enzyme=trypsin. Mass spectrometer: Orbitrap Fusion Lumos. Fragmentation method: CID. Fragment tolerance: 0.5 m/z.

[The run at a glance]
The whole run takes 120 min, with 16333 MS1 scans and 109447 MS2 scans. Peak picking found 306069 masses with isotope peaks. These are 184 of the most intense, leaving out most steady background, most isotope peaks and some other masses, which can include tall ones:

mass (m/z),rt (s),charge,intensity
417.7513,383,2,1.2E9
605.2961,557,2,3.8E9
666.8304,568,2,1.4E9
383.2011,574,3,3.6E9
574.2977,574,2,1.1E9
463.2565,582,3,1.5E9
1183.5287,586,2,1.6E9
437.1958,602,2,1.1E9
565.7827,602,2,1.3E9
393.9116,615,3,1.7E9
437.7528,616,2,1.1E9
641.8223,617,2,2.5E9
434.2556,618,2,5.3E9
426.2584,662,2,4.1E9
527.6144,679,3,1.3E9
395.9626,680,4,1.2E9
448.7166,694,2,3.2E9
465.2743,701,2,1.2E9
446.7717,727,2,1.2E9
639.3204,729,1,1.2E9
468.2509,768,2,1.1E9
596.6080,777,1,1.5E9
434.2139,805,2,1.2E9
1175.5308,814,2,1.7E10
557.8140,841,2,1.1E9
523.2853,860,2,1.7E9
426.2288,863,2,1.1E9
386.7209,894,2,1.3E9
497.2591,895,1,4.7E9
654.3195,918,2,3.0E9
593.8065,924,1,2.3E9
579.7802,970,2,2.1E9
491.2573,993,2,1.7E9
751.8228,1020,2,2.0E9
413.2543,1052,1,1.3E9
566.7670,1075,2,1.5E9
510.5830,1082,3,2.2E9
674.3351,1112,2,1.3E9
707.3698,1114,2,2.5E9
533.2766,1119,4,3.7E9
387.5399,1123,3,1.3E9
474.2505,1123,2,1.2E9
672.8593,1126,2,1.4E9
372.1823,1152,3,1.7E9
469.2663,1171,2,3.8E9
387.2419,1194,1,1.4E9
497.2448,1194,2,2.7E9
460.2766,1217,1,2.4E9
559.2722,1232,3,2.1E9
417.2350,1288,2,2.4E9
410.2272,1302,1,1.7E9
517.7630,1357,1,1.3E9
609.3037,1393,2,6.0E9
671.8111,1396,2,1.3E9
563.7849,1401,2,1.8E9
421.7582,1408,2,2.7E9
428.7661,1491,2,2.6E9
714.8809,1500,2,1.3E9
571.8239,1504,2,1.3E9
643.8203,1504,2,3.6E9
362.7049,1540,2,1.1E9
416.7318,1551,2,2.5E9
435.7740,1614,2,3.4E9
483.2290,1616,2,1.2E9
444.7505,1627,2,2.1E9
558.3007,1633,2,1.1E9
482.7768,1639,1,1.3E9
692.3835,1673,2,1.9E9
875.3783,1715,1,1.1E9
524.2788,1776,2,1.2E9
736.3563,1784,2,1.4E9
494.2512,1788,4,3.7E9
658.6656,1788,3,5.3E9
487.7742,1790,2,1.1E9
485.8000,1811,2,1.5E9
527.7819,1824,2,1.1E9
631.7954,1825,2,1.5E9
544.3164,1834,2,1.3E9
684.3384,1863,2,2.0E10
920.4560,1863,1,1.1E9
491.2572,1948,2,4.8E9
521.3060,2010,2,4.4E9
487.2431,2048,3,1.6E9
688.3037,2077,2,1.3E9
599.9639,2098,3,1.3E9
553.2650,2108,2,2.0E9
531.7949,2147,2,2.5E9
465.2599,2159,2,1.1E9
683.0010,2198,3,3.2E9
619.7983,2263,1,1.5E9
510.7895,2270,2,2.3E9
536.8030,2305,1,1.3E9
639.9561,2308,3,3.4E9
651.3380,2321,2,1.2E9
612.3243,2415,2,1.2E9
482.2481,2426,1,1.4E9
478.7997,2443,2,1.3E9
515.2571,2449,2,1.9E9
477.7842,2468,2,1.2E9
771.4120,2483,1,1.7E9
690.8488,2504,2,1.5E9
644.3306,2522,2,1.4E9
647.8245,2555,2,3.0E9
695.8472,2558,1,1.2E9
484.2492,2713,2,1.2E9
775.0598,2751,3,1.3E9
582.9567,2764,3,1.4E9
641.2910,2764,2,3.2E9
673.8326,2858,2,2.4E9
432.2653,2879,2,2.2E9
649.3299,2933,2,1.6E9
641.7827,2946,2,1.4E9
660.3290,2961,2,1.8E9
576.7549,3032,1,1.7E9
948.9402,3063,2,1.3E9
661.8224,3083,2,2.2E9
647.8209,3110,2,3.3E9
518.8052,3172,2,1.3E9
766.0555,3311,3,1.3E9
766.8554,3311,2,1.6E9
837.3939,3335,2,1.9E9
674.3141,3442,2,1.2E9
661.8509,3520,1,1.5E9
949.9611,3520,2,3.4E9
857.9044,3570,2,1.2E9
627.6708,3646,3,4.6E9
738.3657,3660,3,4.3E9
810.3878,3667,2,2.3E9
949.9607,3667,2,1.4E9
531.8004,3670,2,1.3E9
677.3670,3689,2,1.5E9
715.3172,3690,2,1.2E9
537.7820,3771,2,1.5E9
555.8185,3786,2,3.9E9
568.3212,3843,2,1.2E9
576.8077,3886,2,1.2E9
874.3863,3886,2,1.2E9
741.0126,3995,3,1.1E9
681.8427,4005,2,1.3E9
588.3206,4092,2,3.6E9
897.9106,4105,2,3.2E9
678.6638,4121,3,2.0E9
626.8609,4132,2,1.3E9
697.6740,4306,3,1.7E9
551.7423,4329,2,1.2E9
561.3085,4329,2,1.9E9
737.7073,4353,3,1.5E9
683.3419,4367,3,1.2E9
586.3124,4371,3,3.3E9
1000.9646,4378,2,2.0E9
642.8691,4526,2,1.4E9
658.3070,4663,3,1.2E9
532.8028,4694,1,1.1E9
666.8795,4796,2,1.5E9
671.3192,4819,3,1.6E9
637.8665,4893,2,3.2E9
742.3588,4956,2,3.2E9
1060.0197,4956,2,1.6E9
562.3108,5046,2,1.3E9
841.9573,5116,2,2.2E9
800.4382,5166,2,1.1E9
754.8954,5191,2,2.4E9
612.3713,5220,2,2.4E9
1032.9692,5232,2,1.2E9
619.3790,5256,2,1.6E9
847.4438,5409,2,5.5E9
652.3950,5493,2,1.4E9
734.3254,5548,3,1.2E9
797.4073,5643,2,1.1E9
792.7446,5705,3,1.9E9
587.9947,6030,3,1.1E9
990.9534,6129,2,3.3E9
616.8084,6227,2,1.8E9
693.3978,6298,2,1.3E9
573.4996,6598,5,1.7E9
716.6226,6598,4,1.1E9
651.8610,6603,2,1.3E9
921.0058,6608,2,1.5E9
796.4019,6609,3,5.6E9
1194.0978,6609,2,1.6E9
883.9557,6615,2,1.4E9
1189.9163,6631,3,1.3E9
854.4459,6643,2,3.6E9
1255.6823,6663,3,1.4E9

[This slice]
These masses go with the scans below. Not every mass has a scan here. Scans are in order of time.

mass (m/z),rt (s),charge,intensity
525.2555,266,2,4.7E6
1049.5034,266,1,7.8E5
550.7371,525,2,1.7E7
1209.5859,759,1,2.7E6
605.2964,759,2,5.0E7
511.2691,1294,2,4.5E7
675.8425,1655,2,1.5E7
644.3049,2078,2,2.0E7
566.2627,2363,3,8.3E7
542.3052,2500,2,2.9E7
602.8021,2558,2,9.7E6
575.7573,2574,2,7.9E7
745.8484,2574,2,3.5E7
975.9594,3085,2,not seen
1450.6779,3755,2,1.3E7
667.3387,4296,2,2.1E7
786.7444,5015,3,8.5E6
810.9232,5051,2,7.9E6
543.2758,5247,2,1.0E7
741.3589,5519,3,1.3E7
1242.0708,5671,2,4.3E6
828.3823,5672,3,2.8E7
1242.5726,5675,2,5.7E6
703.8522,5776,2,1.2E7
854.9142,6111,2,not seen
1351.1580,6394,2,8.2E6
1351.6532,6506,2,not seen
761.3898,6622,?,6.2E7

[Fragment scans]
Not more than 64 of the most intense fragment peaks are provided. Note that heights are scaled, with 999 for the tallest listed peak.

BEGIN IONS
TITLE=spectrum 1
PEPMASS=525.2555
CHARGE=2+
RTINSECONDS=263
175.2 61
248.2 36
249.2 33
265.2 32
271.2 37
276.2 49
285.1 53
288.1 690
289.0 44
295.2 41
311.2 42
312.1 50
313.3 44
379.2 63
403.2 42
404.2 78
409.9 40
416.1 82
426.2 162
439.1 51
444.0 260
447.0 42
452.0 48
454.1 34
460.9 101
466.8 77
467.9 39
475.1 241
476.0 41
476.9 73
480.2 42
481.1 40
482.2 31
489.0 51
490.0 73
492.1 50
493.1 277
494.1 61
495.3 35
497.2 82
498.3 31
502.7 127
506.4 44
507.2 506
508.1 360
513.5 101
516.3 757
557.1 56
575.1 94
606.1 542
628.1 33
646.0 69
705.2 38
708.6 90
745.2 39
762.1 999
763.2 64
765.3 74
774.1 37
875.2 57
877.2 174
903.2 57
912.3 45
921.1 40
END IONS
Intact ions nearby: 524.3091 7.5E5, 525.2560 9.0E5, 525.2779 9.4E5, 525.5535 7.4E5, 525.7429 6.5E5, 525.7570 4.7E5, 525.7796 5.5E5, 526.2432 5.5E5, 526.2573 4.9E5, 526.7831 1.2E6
Possible identities:
* ATDGVMAQTR (prob. 0.99)
Peak identities: y2 = 276.2 | b3 = 288.1 | y3 = 404.2 | a5 = 416.1 | b5-H2O = 426.2 | b5 = 444.0 | y4 = 475.1 | y4 M+1 = 476.0 | parent-H2O 2+ = 516.3 | b6-H2O = 557.1 | b6 = 575.1 | y5 = 606.1 | b7-H2O = 628.1 | b7 = 646.0 | y6 = 705.2 | y7-NH3 = 745.2 | y7 = 762.1 | y7 M+1 = 763.2 | b8 = 774.1 | b9 = 875.2 | y8 = 877.2

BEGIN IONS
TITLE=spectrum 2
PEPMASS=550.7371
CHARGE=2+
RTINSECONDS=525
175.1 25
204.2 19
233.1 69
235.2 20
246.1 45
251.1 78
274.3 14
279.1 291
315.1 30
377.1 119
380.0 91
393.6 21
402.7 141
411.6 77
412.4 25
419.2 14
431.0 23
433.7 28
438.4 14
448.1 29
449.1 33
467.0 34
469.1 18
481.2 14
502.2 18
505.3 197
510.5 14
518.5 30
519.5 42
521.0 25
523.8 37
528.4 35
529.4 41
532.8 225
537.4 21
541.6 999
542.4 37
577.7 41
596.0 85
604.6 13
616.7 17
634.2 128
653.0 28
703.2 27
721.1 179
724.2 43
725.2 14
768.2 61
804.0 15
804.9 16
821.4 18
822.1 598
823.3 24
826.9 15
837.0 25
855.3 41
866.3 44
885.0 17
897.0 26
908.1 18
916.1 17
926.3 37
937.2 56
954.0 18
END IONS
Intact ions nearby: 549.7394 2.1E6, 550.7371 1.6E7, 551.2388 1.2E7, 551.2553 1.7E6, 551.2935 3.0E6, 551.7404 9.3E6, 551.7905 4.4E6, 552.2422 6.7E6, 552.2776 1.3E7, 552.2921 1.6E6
Possible identities:
* YDTSEQMAR (prob. 0.99)
Peak identities: y1 = 175.1 | y2 = 246.1 | a2 = 251.1 | b2 = 279.1 | y3 = 377.1 | b3 = 380.0 | y7-H2O 2+ = 402.7 | y7 2+ = 411.6 | b4-H2O = 449.1 | b4 = 467.0 | y4 = 505.3 | parent-H2O 2+ = 541.6 | b5 = 596.0 | y5 = 634.2 | y6-H2O = 703.2 | y6 = 721.1 | b6 = 724.2 | b6 M+1 = 725.2 | y7 = 822.1 | y7 M+1 = 823.3 | b7 = 855.3 | b8 = 926.3 | y8 = 937.2

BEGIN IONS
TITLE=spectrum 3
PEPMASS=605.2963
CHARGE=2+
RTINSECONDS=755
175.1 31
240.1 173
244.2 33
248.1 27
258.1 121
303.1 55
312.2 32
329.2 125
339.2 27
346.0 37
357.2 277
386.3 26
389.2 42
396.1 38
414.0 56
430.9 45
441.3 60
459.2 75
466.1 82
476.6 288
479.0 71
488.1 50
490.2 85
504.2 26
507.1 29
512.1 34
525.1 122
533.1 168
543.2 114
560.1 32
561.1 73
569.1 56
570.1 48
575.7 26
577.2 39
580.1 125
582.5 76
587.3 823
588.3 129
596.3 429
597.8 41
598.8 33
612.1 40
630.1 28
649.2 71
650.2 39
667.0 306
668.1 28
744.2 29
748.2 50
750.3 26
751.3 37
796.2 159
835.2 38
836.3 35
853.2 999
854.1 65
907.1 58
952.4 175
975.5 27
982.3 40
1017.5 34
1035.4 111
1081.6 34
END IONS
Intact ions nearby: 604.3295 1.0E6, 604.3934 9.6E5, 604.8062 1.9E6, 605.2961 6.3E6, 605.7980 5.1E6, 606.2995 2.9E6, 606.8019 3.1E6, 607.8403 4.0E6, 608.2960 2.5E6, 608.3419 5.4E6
Possible identities:
* GSLVGESNYQR (prob. 0.99)
Peak identities: y1 = 175.1 | b3-H2O = 240.1 | b3 = 258.1 | y2 = 303.1 | a4 = 329.2 | b4-H2O = 339.2 | b4 = 357.2 | b5-H2O = 396.1 | b5 = 414.0 | y3 = 466.1 | y8 2+ = 476.6 | b6-H2O = 525.1 | y9 2+ = 533.1 | b6 = 543.2 | y4 = 580.1 | parent-H2O 2+ = 596.3 | b7-H2O = 612.1 | b7 = 630.1 | y5-H2O = 649.2 | y5 = 667.0 | y5 M+1 = 668.1 | b8 = 744.2 | y6 = 796.2 | y7-H2O = 835.2 | y7 = 853.2 | y7 M+1 = 854.1 | y8 = 952.4 | b10-H2O = 1017.5 | b10 = 1035.4

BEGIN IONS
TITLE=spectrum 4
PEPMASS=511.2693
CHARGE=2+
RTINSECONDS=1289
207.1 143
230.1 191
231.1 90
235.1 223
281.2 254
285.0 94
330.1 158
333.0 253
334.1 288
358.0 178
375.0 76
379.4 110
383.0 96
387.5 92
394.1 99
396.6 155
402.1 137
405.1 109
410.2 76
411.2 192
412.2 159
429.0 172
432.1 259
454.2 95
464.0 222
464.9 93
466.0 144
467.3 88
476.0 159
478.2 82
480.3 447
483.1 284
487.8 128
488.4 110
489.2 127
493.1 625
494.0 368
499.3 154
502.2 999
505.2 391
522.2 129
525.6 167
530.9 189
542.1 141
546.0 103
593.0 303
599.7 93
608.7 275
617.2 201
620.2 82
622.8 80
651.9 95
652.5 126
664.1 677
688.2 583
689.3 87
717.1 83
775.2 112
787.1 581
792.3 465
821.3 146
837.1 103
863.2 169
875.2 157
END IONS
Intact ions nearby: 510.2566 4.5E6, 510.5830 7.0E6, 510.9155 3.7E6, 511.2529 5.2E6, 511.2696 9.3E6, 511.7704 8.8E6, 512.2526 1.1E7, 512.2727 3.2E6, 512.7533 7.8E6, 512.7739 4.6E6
Possible identities:
* TGAQALFGEK (prob. 0.99)
Peak identities: b3 = 230.1 | y3 = 333.0 | b4 = 358.0 | b5 = 429.0 | y4 = 480.3 | parent-H2O 2+ = 502.2 | b6 = 542.1 | y5 = 593.0 | y6 = 664.1 | y7 = 792.3 | y8 = 863.2 | b9 = 875.2

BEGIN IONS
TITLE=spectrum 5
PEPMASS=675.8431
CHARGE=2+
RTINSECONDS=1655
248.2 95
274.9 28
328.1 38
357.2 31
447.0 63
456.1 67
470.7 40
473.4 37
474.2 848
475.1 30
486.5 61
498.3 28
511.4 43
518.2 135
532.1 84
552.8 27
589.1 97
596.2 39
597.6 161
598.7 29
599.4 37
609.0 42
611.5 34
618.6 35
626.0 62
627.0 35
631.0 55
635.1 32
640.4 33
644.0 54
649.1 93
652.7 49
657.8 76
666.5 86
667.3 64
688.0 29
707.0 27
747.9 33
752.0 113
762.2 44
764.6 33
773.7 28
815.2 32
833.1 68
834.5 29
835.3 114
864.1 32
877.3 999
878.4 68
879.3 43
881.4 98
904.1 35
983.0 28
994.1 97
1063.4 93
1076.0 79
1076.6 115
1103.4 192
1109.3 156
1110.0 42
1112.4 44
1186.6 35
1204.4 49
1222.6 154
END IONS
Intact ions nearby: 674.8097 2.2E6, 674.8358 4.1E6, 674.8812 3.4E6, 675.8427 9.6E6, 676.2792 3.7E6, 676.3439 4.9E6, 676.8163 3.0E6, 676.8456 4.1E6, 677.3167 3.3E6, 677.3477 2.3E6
Possible identities:
* KIDLEYDPETK (prob. 0.99)
Peak identities: y2 = 248.2 | b3 = 357.2 | y4-H2O = 456.1 | y4 = 474.2 | y4 M+1 = 475.1 | y5 = 589.1 | b5 = 599.4 | parent-H2O 2+ = 666.5 | y6 = 752.0 | b6 = 762.2 | y7-NH3 = 864.1 | b7 = 877.3 | b7 M+1 = 878.4 | y7 = 881.4 | y8 = 994.1 | b9 = 1103.4 | y9 = 1109.3 | b10-H2O = 1186.6 | y10 = 1222.6

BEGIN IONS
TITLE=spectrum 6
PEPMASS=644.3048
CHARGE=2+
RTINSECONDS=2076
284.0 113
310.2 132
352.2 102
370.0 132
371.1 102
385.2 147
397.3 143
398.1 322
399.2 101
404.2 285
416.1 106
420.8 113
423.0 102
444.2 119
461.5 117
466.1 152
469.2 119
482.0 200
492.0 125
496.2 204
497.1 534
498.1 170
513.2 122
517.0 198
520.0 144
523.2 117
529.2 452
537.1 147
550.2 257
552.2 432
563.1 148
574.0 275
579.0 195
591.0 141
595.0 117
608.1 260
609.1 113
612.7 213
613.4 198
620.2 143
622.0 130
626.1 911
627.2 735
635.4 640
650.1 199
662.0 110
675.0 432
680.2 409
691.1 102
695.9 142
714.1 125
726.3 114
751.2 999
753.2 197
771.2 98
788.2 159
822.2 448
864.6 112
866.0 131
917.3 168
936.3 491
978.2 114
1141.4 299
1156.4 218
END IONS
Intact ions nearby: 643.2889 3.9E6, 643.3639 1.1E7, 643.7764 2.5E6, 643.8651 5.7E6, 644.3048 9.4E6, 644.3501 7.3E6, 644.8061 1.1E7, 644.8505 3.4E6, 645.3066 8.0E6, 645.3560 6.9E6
Possible identities:
* MGYNAAQELYK (prob. 0.99)
Peak identities: y2 = 310.2 | b4 = 466.1 | b5 = 537.1 | y9 2+ = 550.2 | y4 = 552.2 | b6 = 608.1 | b6 M+1 = 609.1 | parent-H2O 2+ = 635.4 | y5 = 680.2 | y6 = 751.2 | y7 = 822.2 | y8 = 936.3 | b10 = 1141.4 | y10 = 1156.4

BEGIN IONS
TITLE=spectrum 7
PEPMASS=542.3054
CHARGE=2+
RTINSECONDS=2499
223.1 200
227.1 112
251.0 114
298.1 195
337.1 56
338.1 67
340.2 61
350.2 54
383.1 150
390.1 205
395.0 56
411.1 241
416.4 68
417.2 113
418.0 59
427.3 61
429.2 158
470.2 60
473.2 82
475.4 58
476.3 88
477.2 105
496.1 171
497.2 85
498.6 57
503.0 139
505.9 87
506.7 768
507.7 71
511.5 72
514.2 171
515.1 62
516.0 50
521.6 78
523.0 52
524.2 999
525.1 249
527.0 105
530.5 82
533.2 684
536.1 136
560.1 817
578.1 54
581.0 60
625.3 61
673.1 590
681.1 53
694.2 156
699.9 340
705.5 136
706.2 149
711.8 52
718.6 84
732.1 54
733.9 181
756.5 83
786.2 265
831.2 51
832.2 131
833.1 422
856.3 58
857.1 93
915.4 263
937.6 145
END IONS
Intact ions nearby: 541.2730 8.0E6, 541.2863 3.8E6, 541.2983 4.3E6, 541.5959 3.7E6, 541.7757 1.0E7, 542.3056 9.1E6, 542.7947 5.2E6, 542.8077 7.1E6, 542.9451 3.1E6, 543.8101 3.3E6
Possible identities:
* APEILGLNEK (prob. 0.99)
Peak identities: y6 2+ = 337.1 | a4 = 383.1 | y3 = 390.1 | b4 = 411.1 | a5 = 496.1 | y9 2+ = 506.7 | b5 = 524.2 | b5 M+1 = 525.1 | parent-H2O 2+ = 533.2 | y5 = 560.1 | y6 = 673.1 | b7 = 694.2 | y8 = 915.4

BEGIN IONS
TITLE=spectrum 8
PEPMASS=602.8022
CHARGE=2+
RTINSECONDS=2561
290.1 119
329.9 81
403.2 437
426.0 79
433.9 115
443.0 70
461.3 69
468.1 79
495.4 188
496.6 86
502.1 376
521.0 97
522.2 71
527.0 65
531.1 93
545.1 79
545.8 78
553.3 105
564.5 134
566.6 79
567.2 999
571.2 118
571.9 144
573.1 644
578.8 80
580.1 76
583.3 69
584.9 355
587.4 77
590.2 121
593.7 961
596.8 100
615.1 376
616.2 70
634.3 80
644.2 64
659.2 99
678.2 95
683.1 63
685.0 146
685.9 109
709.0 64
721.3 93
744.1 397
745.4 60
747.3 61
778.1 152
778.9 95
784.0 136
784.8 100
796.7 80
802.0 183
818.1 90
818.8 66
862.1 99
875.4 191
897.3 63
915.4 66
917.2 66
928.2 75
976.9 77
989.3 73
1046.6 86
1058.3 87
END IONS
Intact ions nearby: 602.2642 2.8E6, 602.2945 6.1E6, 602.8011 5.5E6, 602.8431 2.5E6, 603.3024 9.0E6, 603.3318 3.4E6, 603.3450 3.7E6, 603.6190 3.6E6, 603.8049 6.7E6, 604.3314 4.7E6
Possible identities:
* GTGNMELVLDR (prob. 0.99)
Peak identities: y2 = 290.1 | b4 = 329.9 | y3 = 403.2 | b5-H2O = 443.0 | y8 2+ = 495.4 | y4 = 502.1 | b6-NH3 = 573.1 | b6 = 590.2 | parent-H2O 2+ = 593.7 | y5 = 615.1 | y5 M+1 = 616.2 | y6 = 744.1 | y7 = 875.4 | b9-H2O = 897.3 | b9 = 915.4 | y8 = 989.3 | y9 = 1046.6

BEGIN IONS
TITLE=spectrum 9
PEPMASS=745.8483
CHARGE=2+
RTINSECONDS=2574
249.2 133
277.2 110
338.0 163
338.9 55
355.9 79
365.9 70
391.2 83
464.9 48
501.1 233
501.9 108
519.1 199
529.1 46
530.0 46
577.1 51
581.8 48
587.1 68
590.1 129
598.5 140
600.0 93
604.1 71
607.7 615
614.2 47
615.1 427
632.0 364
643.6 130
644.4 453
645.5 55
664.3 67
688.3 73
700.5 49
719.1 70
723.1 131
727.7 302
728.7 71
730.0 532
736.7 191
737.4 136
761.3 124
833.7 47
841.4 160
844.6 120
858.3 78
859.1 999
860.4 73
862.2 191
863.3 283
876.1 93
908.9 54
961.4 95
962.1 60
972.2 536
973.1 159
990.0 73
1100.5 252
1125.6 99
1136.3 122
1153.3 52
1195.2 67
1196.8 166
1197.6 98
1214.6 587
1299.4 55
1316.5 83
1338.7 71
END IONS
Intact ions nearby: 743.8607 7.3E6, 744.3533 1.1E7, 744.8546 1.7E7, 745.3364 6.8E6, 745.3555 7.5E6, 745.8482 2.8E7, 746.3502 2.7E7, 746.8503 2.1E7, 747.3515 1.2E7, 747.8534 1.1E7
Possible identities:
* YLNQLEDNYYR (prob. 0.99)
Peak identities: y2 = 338.0 | b3 = 391.2 | y3 or b4-H2O = 501.1 | b4 = 519.1 | a5 = 604.1 | y9 2+ = 607.7 | b5-H2O = 614.2 | y4 = 615.1 | b5 = 632.0 | y10 2+ = 664.3 | y5 = 730.0 | parent-H2O 2+ = 736.7 | b6 = 761.3 | b7-H2O = 858.3 | y6 = 859.1 | b7 = 876.1 | y7 = 972.2 | y7 M+1 = 973.1 | y8 = 1100.5 | b9-NH3 = 1136.3 | b9 = 1153.3 | y9 = 1214.6 | b10-NH3 = 1299.4 | b10 = 1316.5

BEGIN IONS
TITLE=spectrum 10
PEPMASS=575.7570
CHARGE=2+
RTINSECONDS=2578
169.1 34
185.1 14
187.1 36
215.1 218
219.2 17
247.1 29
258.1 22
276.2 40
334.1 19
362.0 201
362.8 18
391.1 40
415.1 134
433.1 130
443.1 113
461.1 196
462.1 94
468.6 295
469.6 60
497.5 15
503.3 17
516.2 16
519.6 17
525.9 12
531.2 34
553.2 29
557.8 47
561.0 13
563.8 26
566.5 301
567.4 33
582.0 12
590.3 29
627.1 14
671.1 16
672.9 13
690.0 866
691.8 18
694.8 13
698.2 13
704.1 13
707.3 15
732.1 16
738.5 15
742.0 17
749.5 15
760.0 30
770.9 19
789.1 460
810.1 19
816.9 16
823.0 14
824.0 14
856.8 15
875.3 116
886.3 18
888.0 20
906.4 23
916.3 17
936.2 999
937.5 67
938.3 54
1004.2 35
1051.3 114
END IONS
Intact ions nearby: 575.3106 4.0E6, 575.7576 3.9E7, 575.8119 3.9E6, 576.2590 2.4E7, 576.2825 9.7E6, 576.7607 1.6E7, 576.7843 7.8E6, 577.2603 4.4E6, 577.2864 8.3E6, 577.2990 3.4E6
Possible identities:
* VDFVC(+125.05)ADEK (prob. 0.99)
Peak identities: a2 = 187.1 | b2 = 215.1 | y2-H2O = 258.1 | y2 = 276.2 | b3 = 362.0 | y3 = 391.1 | a4 = 433.1 | b4-H2O = 443.1 | b4 = 461.1 | y7 2+ = 468.6 | parent-H2O 2+ = 566.5 | y5 = 690.0 | y6 = 789.1 | b7 = 875.3 | y7 = 936.2 | b8 = 1004.2 | y8 = 1051.3

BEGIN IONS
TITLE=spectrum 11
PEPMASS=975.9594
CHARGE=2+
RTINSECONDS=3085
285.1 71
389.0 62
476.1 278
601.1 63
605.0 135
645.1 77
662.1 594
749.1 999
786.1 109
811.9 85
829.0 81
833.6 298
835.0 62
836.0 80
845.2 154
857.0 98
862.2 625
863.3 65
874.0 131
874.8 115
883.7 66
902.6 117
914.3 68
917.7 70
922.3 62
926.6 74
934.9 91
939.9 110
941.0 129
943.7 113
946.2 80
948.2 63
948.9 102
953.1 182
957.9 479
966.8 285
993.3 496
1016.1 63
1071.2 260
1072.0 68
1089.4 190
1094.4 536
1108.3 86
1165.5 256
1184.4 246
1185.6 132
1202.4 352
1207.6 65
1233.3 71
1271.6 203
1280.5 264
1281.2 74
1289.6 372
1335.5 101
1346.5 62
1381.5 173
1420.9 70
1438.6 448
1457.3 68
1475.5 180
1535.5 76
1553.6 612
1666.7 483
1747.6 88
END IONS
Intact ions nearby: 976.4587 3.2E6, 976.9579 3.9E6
Possible identities:
* NAVIDGTDATMLSGESANGK (prob. 0.99)
Peak identities: b3 = 285.1 | y4 = 389.0 | y5 = 476.1 | y7-NH3 = 645.1 | y7 = 662.1 | y8 = 749.1 | y17 2+ = 833.6 | y9-NH3 = 845.2 | y9 = 862.2 | y9 M+1 = 863.3 | parent-H2O 2+ = 966.8 | y10 = 993.3 | b11 = 1089.4 | y11 = 1094.4 | y12 = 1165.5 | b12-H2O = 1184.4 | b12-H2O M+1 = 1185.6 | b12 = 1202.4 | y13 = 1280.5 | b13 = 1289.6 | b14 = 1346.5 | y14 = 1381.5 | y15 = 1438.6 | b15 = 1475.5 | y16-H2O = 1535.5 | y16 = 1553.6 | y17 = 1666.7 | b18 = 1747.6

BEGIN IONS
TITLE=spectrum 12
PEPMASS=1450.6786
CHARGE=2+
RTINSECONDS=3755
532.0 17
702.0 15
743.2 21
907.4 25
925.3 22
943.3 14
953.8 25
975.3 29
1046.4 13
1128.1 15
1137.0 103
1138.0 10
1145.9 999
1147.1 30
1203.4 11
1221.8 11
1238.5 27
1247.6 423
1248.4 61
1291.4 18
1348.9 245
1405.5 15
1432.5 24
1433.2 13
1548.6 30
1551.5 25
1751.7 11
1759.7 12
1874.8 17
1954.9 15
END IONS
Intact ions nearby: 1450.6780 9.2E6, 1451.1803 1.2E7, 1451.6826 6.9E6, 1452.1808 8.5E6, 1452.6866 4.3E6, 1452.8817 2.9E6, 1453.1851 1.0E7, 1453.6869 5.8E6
Possible identities: no reliable match

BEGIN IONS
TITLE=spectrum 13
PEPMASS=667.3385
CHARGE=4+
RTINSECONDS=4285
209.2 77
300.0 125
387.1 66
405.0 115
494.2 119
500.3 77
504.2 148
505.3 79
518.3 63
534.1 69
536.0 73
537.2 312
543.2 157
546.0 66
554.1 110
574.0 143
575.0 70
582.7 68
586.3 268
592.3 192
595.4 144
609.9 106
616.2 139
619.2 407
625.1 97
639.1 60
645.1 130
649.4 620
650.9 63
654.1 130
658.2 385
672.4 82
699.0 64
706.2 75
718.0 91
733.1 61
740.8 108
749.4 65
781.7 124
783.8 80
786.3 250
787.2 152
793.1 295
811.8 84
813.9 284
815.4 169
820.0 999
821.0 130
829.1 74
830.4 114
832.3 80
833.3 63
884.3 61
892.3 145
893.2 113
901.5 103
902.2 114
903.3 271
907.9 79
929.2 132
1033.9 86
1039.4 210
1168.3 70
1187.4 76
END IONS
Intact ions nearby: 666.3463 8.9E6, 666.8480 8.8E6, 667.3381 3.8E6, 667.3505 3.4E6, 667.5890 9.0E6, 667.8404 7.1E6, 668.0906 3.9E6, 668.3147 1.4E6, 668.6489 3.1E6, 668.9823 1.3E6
Possible identities: unassigned

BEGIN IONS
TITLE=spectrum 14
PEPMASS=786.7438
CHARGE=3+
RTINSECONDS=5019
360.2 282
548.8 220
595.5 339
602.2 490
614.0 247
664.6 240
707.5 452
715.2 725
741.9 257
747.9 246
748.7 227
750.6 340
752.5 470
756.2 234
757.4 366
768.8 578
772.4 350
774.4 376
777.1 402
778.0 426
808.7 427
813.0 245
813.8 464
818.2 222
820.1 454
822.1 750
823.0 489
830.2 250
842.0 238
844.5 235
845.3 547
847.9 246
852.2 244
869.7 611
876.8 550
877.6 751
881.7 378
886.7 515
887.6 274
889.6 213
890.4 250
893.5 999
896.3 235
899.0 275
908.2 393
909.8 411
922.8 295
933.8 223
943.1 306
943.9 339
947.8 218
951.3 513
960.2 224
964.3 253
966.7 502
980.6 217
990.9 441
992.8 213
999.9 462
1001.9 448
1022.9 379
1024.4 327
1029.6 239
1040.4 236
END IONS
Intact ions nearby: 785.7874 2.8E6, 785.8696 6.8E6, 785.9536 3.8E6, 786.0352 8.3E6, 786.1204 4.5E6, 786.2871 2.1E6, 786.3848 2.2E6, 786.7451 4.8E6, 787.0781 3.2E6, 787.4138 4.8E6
Possible identities:
* ELLTEEPIDKPTFGSVELGQR (prob. 0.99)
Peak identities: y3 = 360.2 | y15 3+ = 548.8 | y5 = 602.2 | b6 = 715.2 | b13 2+ = 757.4 | y14 2+ = 774.4 | y8 = 845.3 | y16 2+ = 886.7 | b17 2+ = 943.9 | y17 2+ = 951.3 | b18 2+ = 999.9 | y18 2+ = 1001.9 | b9 = 1040.4

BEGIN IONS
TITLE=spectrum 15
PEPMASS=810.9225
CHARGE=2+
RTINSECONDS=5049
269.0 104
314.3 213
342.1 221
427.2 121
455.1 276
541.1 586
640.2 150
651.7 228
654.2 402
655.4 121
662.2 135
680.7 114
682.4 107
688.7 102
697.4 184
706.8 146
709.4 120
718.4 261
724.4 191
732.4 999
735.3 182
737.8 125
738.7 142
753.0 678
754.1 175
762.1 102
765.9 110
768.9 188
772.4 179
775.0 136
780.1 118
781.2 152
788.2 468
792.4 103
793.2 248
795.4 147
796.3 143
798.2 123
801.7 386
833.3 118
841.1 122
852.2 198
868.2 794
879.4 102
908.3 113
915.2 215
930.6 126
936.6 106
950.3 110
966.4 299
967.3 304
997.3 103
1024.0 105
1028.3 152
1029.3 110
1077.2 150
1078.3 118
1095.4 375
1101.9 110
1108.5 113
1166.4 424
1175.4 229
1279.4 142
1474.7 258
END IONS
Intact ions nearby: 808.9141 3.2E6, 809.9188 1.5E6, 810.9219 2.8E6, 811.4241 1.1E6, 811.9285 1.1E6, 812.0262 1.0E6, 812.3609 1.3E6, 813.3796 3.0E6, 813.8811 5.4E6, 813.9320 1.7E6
Possible identities:
* C(+125.05)IIAENVVIGEHAK (prob. 0.99)
Peak identities: b2 = 342.1 | a3 or y8 2+ = 427.2 | b3 = 455.1 | y5 = 541.1 | y12 2+ = 640.2 | y6 = 654.2 | parent-H2O 2+ = 801.7 | y8 = 852.2 | b7 = 868.2 | b8-NH3 = 950.3 | y9 = 966.4 | b8 = 967.3 | y10 = 1095.4 | y11 = 1166.4 | y12 = 1279.4 | b13 = 1474.7

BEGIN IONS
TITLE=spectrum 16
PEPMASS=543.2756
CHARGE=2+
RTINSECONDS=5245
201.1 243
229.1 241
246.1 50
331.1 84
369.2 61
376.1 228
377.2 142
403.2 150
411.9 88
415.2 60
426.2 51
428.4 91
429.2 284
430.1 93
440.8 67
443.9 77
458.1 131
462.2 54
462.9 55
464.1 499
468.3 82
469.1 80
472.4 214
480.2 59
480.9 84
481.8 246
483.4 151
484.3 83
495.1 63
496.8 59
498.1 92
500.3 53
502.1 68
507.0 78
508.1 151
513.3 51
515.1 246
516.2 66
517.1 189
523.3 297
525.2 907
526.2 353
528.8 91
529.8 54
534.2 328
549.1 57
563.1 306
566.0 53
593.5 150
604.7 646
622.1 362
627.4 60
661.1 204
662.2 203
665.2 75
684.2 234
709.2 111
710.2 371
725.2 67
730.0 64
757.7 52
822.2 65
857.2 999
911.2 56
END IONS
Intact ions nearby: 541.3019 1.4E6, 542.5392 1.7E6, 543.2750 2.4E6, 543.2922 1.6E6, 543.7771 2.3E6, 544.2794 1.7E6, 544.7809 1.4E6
Possible identities:
* DIFFVSMAR (prob. 0.99)
Peak identities: b2 = 229.1 | y2 = 246.1 | b3 = 376.1 | y7 2+ = 429.2 | y4 = 464.1 | a4 = 495.1 | b4 = 523.3 | parent-H2O 2+ = 534.2 | y5 = 563.1 | b5 = 622.1 | b6 = 709.2 | y6 = 710.2 | b7-H2O = 822.2 | y7 = 857.2 | b8 = 911.2

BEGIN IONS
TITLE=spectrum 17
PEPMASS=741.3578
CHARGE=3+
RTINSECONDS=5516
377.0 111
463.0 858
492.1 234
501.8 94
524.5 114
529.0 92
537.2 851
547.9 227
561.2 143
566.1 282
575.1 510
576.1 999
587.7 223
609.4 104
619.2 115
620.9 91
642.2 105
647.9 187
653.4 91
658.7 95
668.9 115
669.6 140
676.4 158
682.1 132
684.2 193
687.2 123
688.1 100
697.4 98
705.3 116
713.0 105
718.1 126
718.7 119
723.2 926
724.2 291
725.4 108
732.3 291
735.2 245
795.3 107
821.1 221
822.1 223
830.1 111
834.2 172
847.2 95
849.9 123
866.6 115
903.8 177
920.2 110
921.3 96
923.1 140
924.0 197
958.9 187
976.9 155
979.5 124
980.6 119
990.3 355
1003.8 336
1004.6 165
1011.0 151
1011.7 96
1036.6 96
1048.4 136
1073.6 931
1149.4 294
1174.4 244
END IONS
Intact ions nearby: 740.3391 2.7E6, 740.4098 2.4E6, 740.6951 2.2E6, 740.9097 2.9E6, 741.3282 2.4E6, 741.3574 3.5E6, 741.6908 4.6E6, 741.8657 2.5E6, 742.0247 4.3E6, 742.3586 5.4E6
Possible identities:
* GREGEGMIFATPEEVEIAMR (prob. 0.99)
Peak identities: y3 = 377.0 | y9 2+ = 537.2 | b11 2+ = 575.1 | y10 2+ = 587.7 | y5 = 619.2 | y7 or y15 2+ = 847.2 | b18 2+ = 958.9 | b10 = 1048.4 | y9 = 1073.6 | b11 = 1149.4 | y10 = 1174.4

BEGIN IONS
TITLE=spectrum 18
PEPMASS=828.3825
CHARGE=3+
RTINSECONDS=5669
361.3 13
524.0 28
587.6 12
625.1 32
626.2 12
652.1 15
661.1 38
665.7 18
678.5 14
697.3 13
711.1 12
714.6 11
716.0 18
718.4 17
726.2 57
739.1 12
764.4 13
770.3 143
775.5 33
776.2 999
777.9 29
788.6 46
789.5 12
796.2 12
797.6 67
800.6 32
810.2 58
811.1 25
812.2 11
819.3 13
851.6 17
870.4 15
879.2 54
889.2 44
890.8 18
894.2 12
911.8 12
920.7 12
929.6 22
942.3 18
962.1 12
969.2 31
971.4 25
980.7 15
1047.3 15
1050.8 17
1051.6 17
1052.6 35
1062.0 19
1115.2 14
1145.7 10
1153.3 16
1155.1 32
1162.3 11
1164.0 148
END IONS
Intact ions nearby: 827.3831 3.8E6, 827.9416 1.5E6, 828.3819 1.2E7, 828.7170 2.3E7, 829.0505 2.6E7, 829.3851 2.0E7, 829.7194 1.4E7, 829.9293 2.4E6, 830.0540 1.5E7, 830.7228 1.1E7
Possible identities:
* GVPEYDVMRDPATYYTTYWR (prob. 0.99)
Peak identities: y4 = 625.1 | y4 M+1 = 626.2 | b6 = 661.1 | y5 = 726.2 | y18-H2O 3+ = 770.3 | y18 3+ = 776.2 | b14 2+ = 797.6 | b15 2+ = 879.2 | y6 = 889.2 | b16 2+ = 929.6 | y15 2+ = 969.2 | b17-H2O 2+ = 971.4 | y18 2+ = 1164.0

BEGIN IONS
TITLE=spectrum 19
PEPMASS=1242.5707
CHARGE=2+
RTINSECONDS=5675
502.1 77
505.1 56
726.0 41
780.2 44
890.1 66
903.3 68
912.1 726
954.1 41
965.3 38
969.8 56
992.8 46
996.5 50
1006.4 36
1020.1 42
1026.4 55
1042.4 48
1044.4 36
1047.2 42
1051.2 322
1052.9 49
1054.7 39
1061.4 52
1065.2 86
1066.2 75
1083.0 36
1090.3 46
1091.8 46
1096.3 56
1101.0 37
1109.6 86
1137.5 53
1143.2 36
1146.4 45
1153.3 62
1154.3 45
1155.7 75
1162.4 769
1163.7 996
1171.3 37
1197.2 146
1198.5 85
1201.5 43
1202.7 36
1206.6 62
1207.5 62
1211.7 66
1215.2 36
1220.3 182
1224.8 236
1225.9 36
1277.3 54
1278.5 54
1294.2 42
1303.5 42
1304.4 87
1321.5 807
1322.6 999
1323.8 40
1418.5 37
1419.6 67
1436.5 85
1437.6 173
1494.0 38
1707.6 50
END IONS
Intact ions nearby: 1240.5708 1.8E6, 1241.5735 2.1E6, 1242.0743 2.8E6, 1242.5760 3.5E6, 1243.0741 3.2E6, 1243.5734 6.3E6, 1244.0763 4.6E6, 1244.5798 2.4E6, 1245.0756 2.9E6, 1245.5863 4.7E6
Possible identities:
* GVPEYDVMRDPATYYTTYWR selected as M+1 (prob. 0.99)
Peak identities: y14 2+ = 912.1 | y16 2+ = 1051.2 | y8 = 1153.3 | y8 M+1 = 1154.3 | b10 = 1162.4 | y18 2+ = 1163.7 | y9-H2O = 1206.6 | y9-NH3 = 1207.5 | y9 = 1224.8 | y9 M+1 = 1225.9 | y10-H2O = 1303.5 | y10-NH3 = 1304.4 | y10 = 1321.5 | y11-H2O = 1418.5 | y11-NH3 = 1419.6 | y11 = 1436.5

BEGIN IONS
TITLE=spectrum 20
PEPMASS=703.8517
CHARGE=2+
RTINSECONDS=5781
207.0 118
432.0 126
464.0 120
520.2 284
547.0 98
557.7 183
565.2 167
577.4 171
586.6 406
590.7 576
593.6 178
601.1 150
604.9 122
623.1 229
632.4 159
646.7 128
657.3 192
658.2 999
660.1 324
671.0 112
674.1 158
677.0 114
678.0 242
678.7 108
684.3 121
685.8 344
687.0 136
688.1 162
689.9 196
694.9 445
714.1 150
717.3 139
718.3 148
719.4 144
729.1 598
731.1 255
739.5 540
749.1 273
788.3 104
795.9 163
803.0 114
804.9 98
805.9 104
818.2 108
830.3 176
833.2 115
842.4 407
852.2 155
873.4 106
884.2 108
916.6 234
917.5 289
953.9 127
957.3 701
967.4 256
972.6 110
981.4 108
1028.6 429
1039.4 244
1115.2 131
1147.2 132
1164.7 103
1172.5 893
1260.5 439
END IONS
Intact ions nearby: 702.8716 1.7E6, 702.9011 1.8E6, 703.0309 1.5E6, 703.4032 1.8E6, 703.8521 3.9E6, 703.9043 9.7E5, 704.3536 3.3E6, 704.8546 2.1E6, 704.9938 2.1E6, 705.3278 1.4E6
Possible identities:
* SFGSADLAGC(+125.05)LLK (prob. 0.99)
Peak identities: a2 = 207.0 | b5-H2O = 432.0 | b6-H2O = 547.0 | b6 = 565.2 | y11 2+ = 586.6 | y4 = 601.1 | y5 = 658.2 | y12 2+ or b7-H2O = 660.1 | b7 = 678.0 | parent-H2O 2+ = 694.9 | y6 = 729.1 | b8-H2O = 731.1 | b8 = 749.1 | b9-H2O = 788.3 | y7 = 842.4 | y8 = 957.3 | y9 = 1028.6 | y10 = 1115.2 | b11 = 1147.2 | y11 = 1172.5 | b12 = 1260.5

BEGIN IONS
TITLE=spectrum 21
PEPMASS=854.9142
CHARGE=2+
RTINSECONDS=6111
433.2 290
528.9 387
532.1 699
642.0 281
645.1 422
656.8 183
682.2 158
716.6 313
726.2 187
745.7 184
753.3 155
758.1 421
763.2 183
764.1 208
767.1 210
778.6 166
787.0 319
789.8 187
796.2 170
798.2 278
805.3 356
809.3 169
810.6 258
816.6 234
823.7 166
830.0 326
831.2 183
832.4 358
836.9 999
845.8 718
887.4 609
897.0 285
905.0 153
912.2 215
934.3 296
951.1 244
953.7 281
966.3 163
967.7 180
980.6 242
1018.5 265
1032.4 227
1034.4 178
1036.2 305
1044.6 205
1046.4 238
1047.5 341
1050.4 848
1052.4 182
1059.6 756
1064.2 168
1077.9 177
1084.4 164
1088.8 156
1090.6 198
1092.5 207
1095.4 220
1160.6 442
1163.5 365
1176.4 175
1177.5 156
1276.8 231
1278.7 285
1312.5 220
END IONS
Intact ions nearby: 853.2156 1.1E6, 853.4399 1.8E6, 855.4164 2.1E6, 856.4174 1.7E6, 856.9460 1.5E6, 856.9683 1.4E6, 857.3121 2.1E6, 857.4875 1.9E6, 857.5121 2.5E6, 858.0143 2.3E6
Possible identities:
* QGNMDLYELIVEER (prob. 0.99)
Peak identities: y3 = 433.2 | y4 = 532.1 | y5 = 645.1 | y6 = 758.1 | parent-H2O 2+ = 845.8 | y7 = 887.4 | b8-NH3 = 934.3 | b8 = 951.1 | b9-H2O = 1046.4 | y8 = 1050.4 | b9 = 1064.2 | y9 = 1163.5 | y10 = 1278.7

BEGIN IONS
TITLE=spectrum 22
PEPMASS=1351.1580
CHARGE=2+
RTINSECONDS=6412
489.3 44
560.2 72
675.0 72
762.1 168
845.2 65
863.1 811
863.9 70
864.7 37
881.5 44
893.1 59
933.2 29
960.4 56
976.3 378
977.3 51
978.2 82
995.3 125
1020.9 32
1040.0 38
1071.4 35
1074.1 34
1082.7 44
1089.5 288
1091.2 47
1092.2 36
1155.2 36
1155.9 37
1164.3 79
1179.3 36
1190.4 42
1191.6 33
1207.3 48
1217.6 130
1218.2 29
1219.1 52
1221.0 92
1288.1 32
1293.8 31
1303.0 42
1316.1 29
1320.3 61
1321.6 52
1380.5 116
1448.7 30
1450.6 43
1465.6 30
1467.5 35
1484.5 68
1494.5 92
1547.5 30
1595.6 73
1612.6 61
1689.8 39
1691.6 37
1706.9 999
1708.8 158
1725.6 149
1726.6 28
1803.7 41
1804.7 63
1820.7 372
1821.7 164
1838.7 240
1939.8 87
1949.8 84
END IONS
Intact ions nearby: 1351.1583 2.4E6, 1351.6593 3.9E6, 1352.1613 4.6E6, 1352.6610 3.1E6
Possible identities:
* FLLYTNENPDNYQLITSDASNIR (prob. 0.99)
Peak identities: y5 = 560.2 | y6 = 675.0 | y7 = 762.1 | y8-H2O = 845.2 | y8 = 863.1 | y8 M+1 = 863.9 | y9 = 976.3 | b8-NH3 = 978.2 | b8 = 995.3 | y10-H2O = 1071.4 | y10 = 1089.5 | a10 = 1179.3 | b10-NH3 = 1190.4 | b10 = 1207.3 | y11 = 1217.6 | y21 2+ = 1221.0 | y12 = 1380.5 | b12-NH3 = 1467.5 | b12 = 1484.5 | y13 = 1494.5 | b13-NH3 = 1595.6 | b13 = 1612.6 | y15 = 1706.9 | b14-NH3 = 1708.8 | b14 = 1725.6 | b14 M+1 = 1726.6 | y16-NH3 = 1803.7 | y16 = 1820.7 | b15 = 1838.7 | b16 = 1939.8 | y17 = 1949.8

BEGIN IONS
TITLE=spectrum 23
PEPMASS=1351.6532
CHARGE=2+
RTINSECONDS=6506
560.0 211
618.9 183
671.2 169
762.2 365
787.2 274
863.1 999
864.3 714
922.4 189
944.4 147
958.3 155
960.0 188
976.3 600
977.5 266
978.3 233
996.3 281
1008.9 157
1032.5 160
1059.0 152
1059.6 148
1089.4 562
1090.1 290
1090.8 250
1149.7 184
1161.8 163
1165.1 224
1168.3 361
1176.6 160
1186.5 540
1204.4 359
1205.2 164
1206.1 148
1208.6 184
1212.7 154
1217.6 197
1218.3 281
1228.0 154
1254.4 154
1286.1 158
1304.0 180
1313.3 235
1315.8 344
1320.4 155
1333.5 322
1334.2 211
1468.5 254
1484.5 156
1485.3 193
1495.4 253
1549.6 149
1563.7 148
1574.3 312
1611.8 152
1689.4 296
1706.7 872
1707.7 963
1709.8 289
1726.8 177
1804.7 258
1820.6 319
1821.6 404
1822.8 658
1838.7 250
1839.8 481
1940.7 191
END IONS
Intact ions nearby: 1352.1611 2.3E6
Possible identities:
* FLLYTN(+0.98)ENPDNYQLITSDASNIR (prob. 0.40)
* FLLYTNEN(+0.98)PDNYQLITSDASNIR (prob. 0.35)
* FLLYTNENPDN(+0.98)YQLITSDASNIR (prob. 0.15)
Same sequence; the site is what is uncertain.
Peak identities (best match): y7 = 762.2 | y8 = 863.1 | y8 M+1 = 864.3 | y9-H2O = 958.3 | y9 = 976.3 | b8 = 996.3 | y10 = 1089.4 | y20 2+ = 1165.1 | y11 = 1217.6 | b12-NH3 = 1468.5 | y15 = 1706.7 | y15 M+1 = 1707.7 | y16 = 1820.6 | b15-H2O = 1821.6 | b15 = 1839.8 | b16 = 1940.7

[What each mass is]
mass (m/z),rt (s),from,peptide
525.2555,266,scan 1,ATDGVMAQTR
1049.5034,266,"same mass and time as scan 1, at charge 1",ATDGVMAQTR
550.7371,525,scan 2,YDTSEQMAR
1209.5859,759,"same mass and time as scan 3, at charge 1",GSLVGESNYQR
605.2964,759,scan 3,GSLVGESNYQR
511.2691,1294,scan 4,TGAQALFGEK
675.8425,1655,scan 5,KIDLEYDPETK
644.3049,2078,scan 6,MGYNAAQELYK
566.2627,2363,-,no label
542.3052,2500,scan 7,APEILGLNEK
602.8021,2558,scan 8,GTGNMELVLDR
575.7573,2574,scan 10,VDFVC(+125.05)ADEK
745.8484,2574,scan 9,YLNQLEDNYYR
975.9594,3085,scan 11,NAVIDGTDATMLSGESANGK
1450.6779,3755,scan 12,no label
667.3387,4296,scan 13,no label
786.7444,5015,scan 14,ELLTEEPIDKPTFGSVELGQR
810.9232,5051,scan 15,C(+125.05)IIAENVVIGEHAK
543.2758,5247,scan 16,DIFFVSMAR
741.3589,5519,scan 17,GREGEGMIFATPEEVEIAMR
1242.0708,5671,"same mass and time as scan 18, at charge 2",GVPEYDVMRDPATYYTTYWR
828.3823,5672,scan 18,GVPEYDVMRDPATYYTTYWR
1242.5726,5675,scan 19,GVPEYDVMRDPATYYTTYWR selected as M+1
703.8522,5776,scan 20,SFGSADLAGC(+125.05)LLK
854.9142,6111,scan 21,QGNMDLYELIVEER
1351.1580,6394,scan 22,FLLYTNENPDNYQLITSDASNIR
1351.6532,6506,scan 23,FLLYTN(+0.98)ENPDNYQLITSDASNIR (site uncertain)
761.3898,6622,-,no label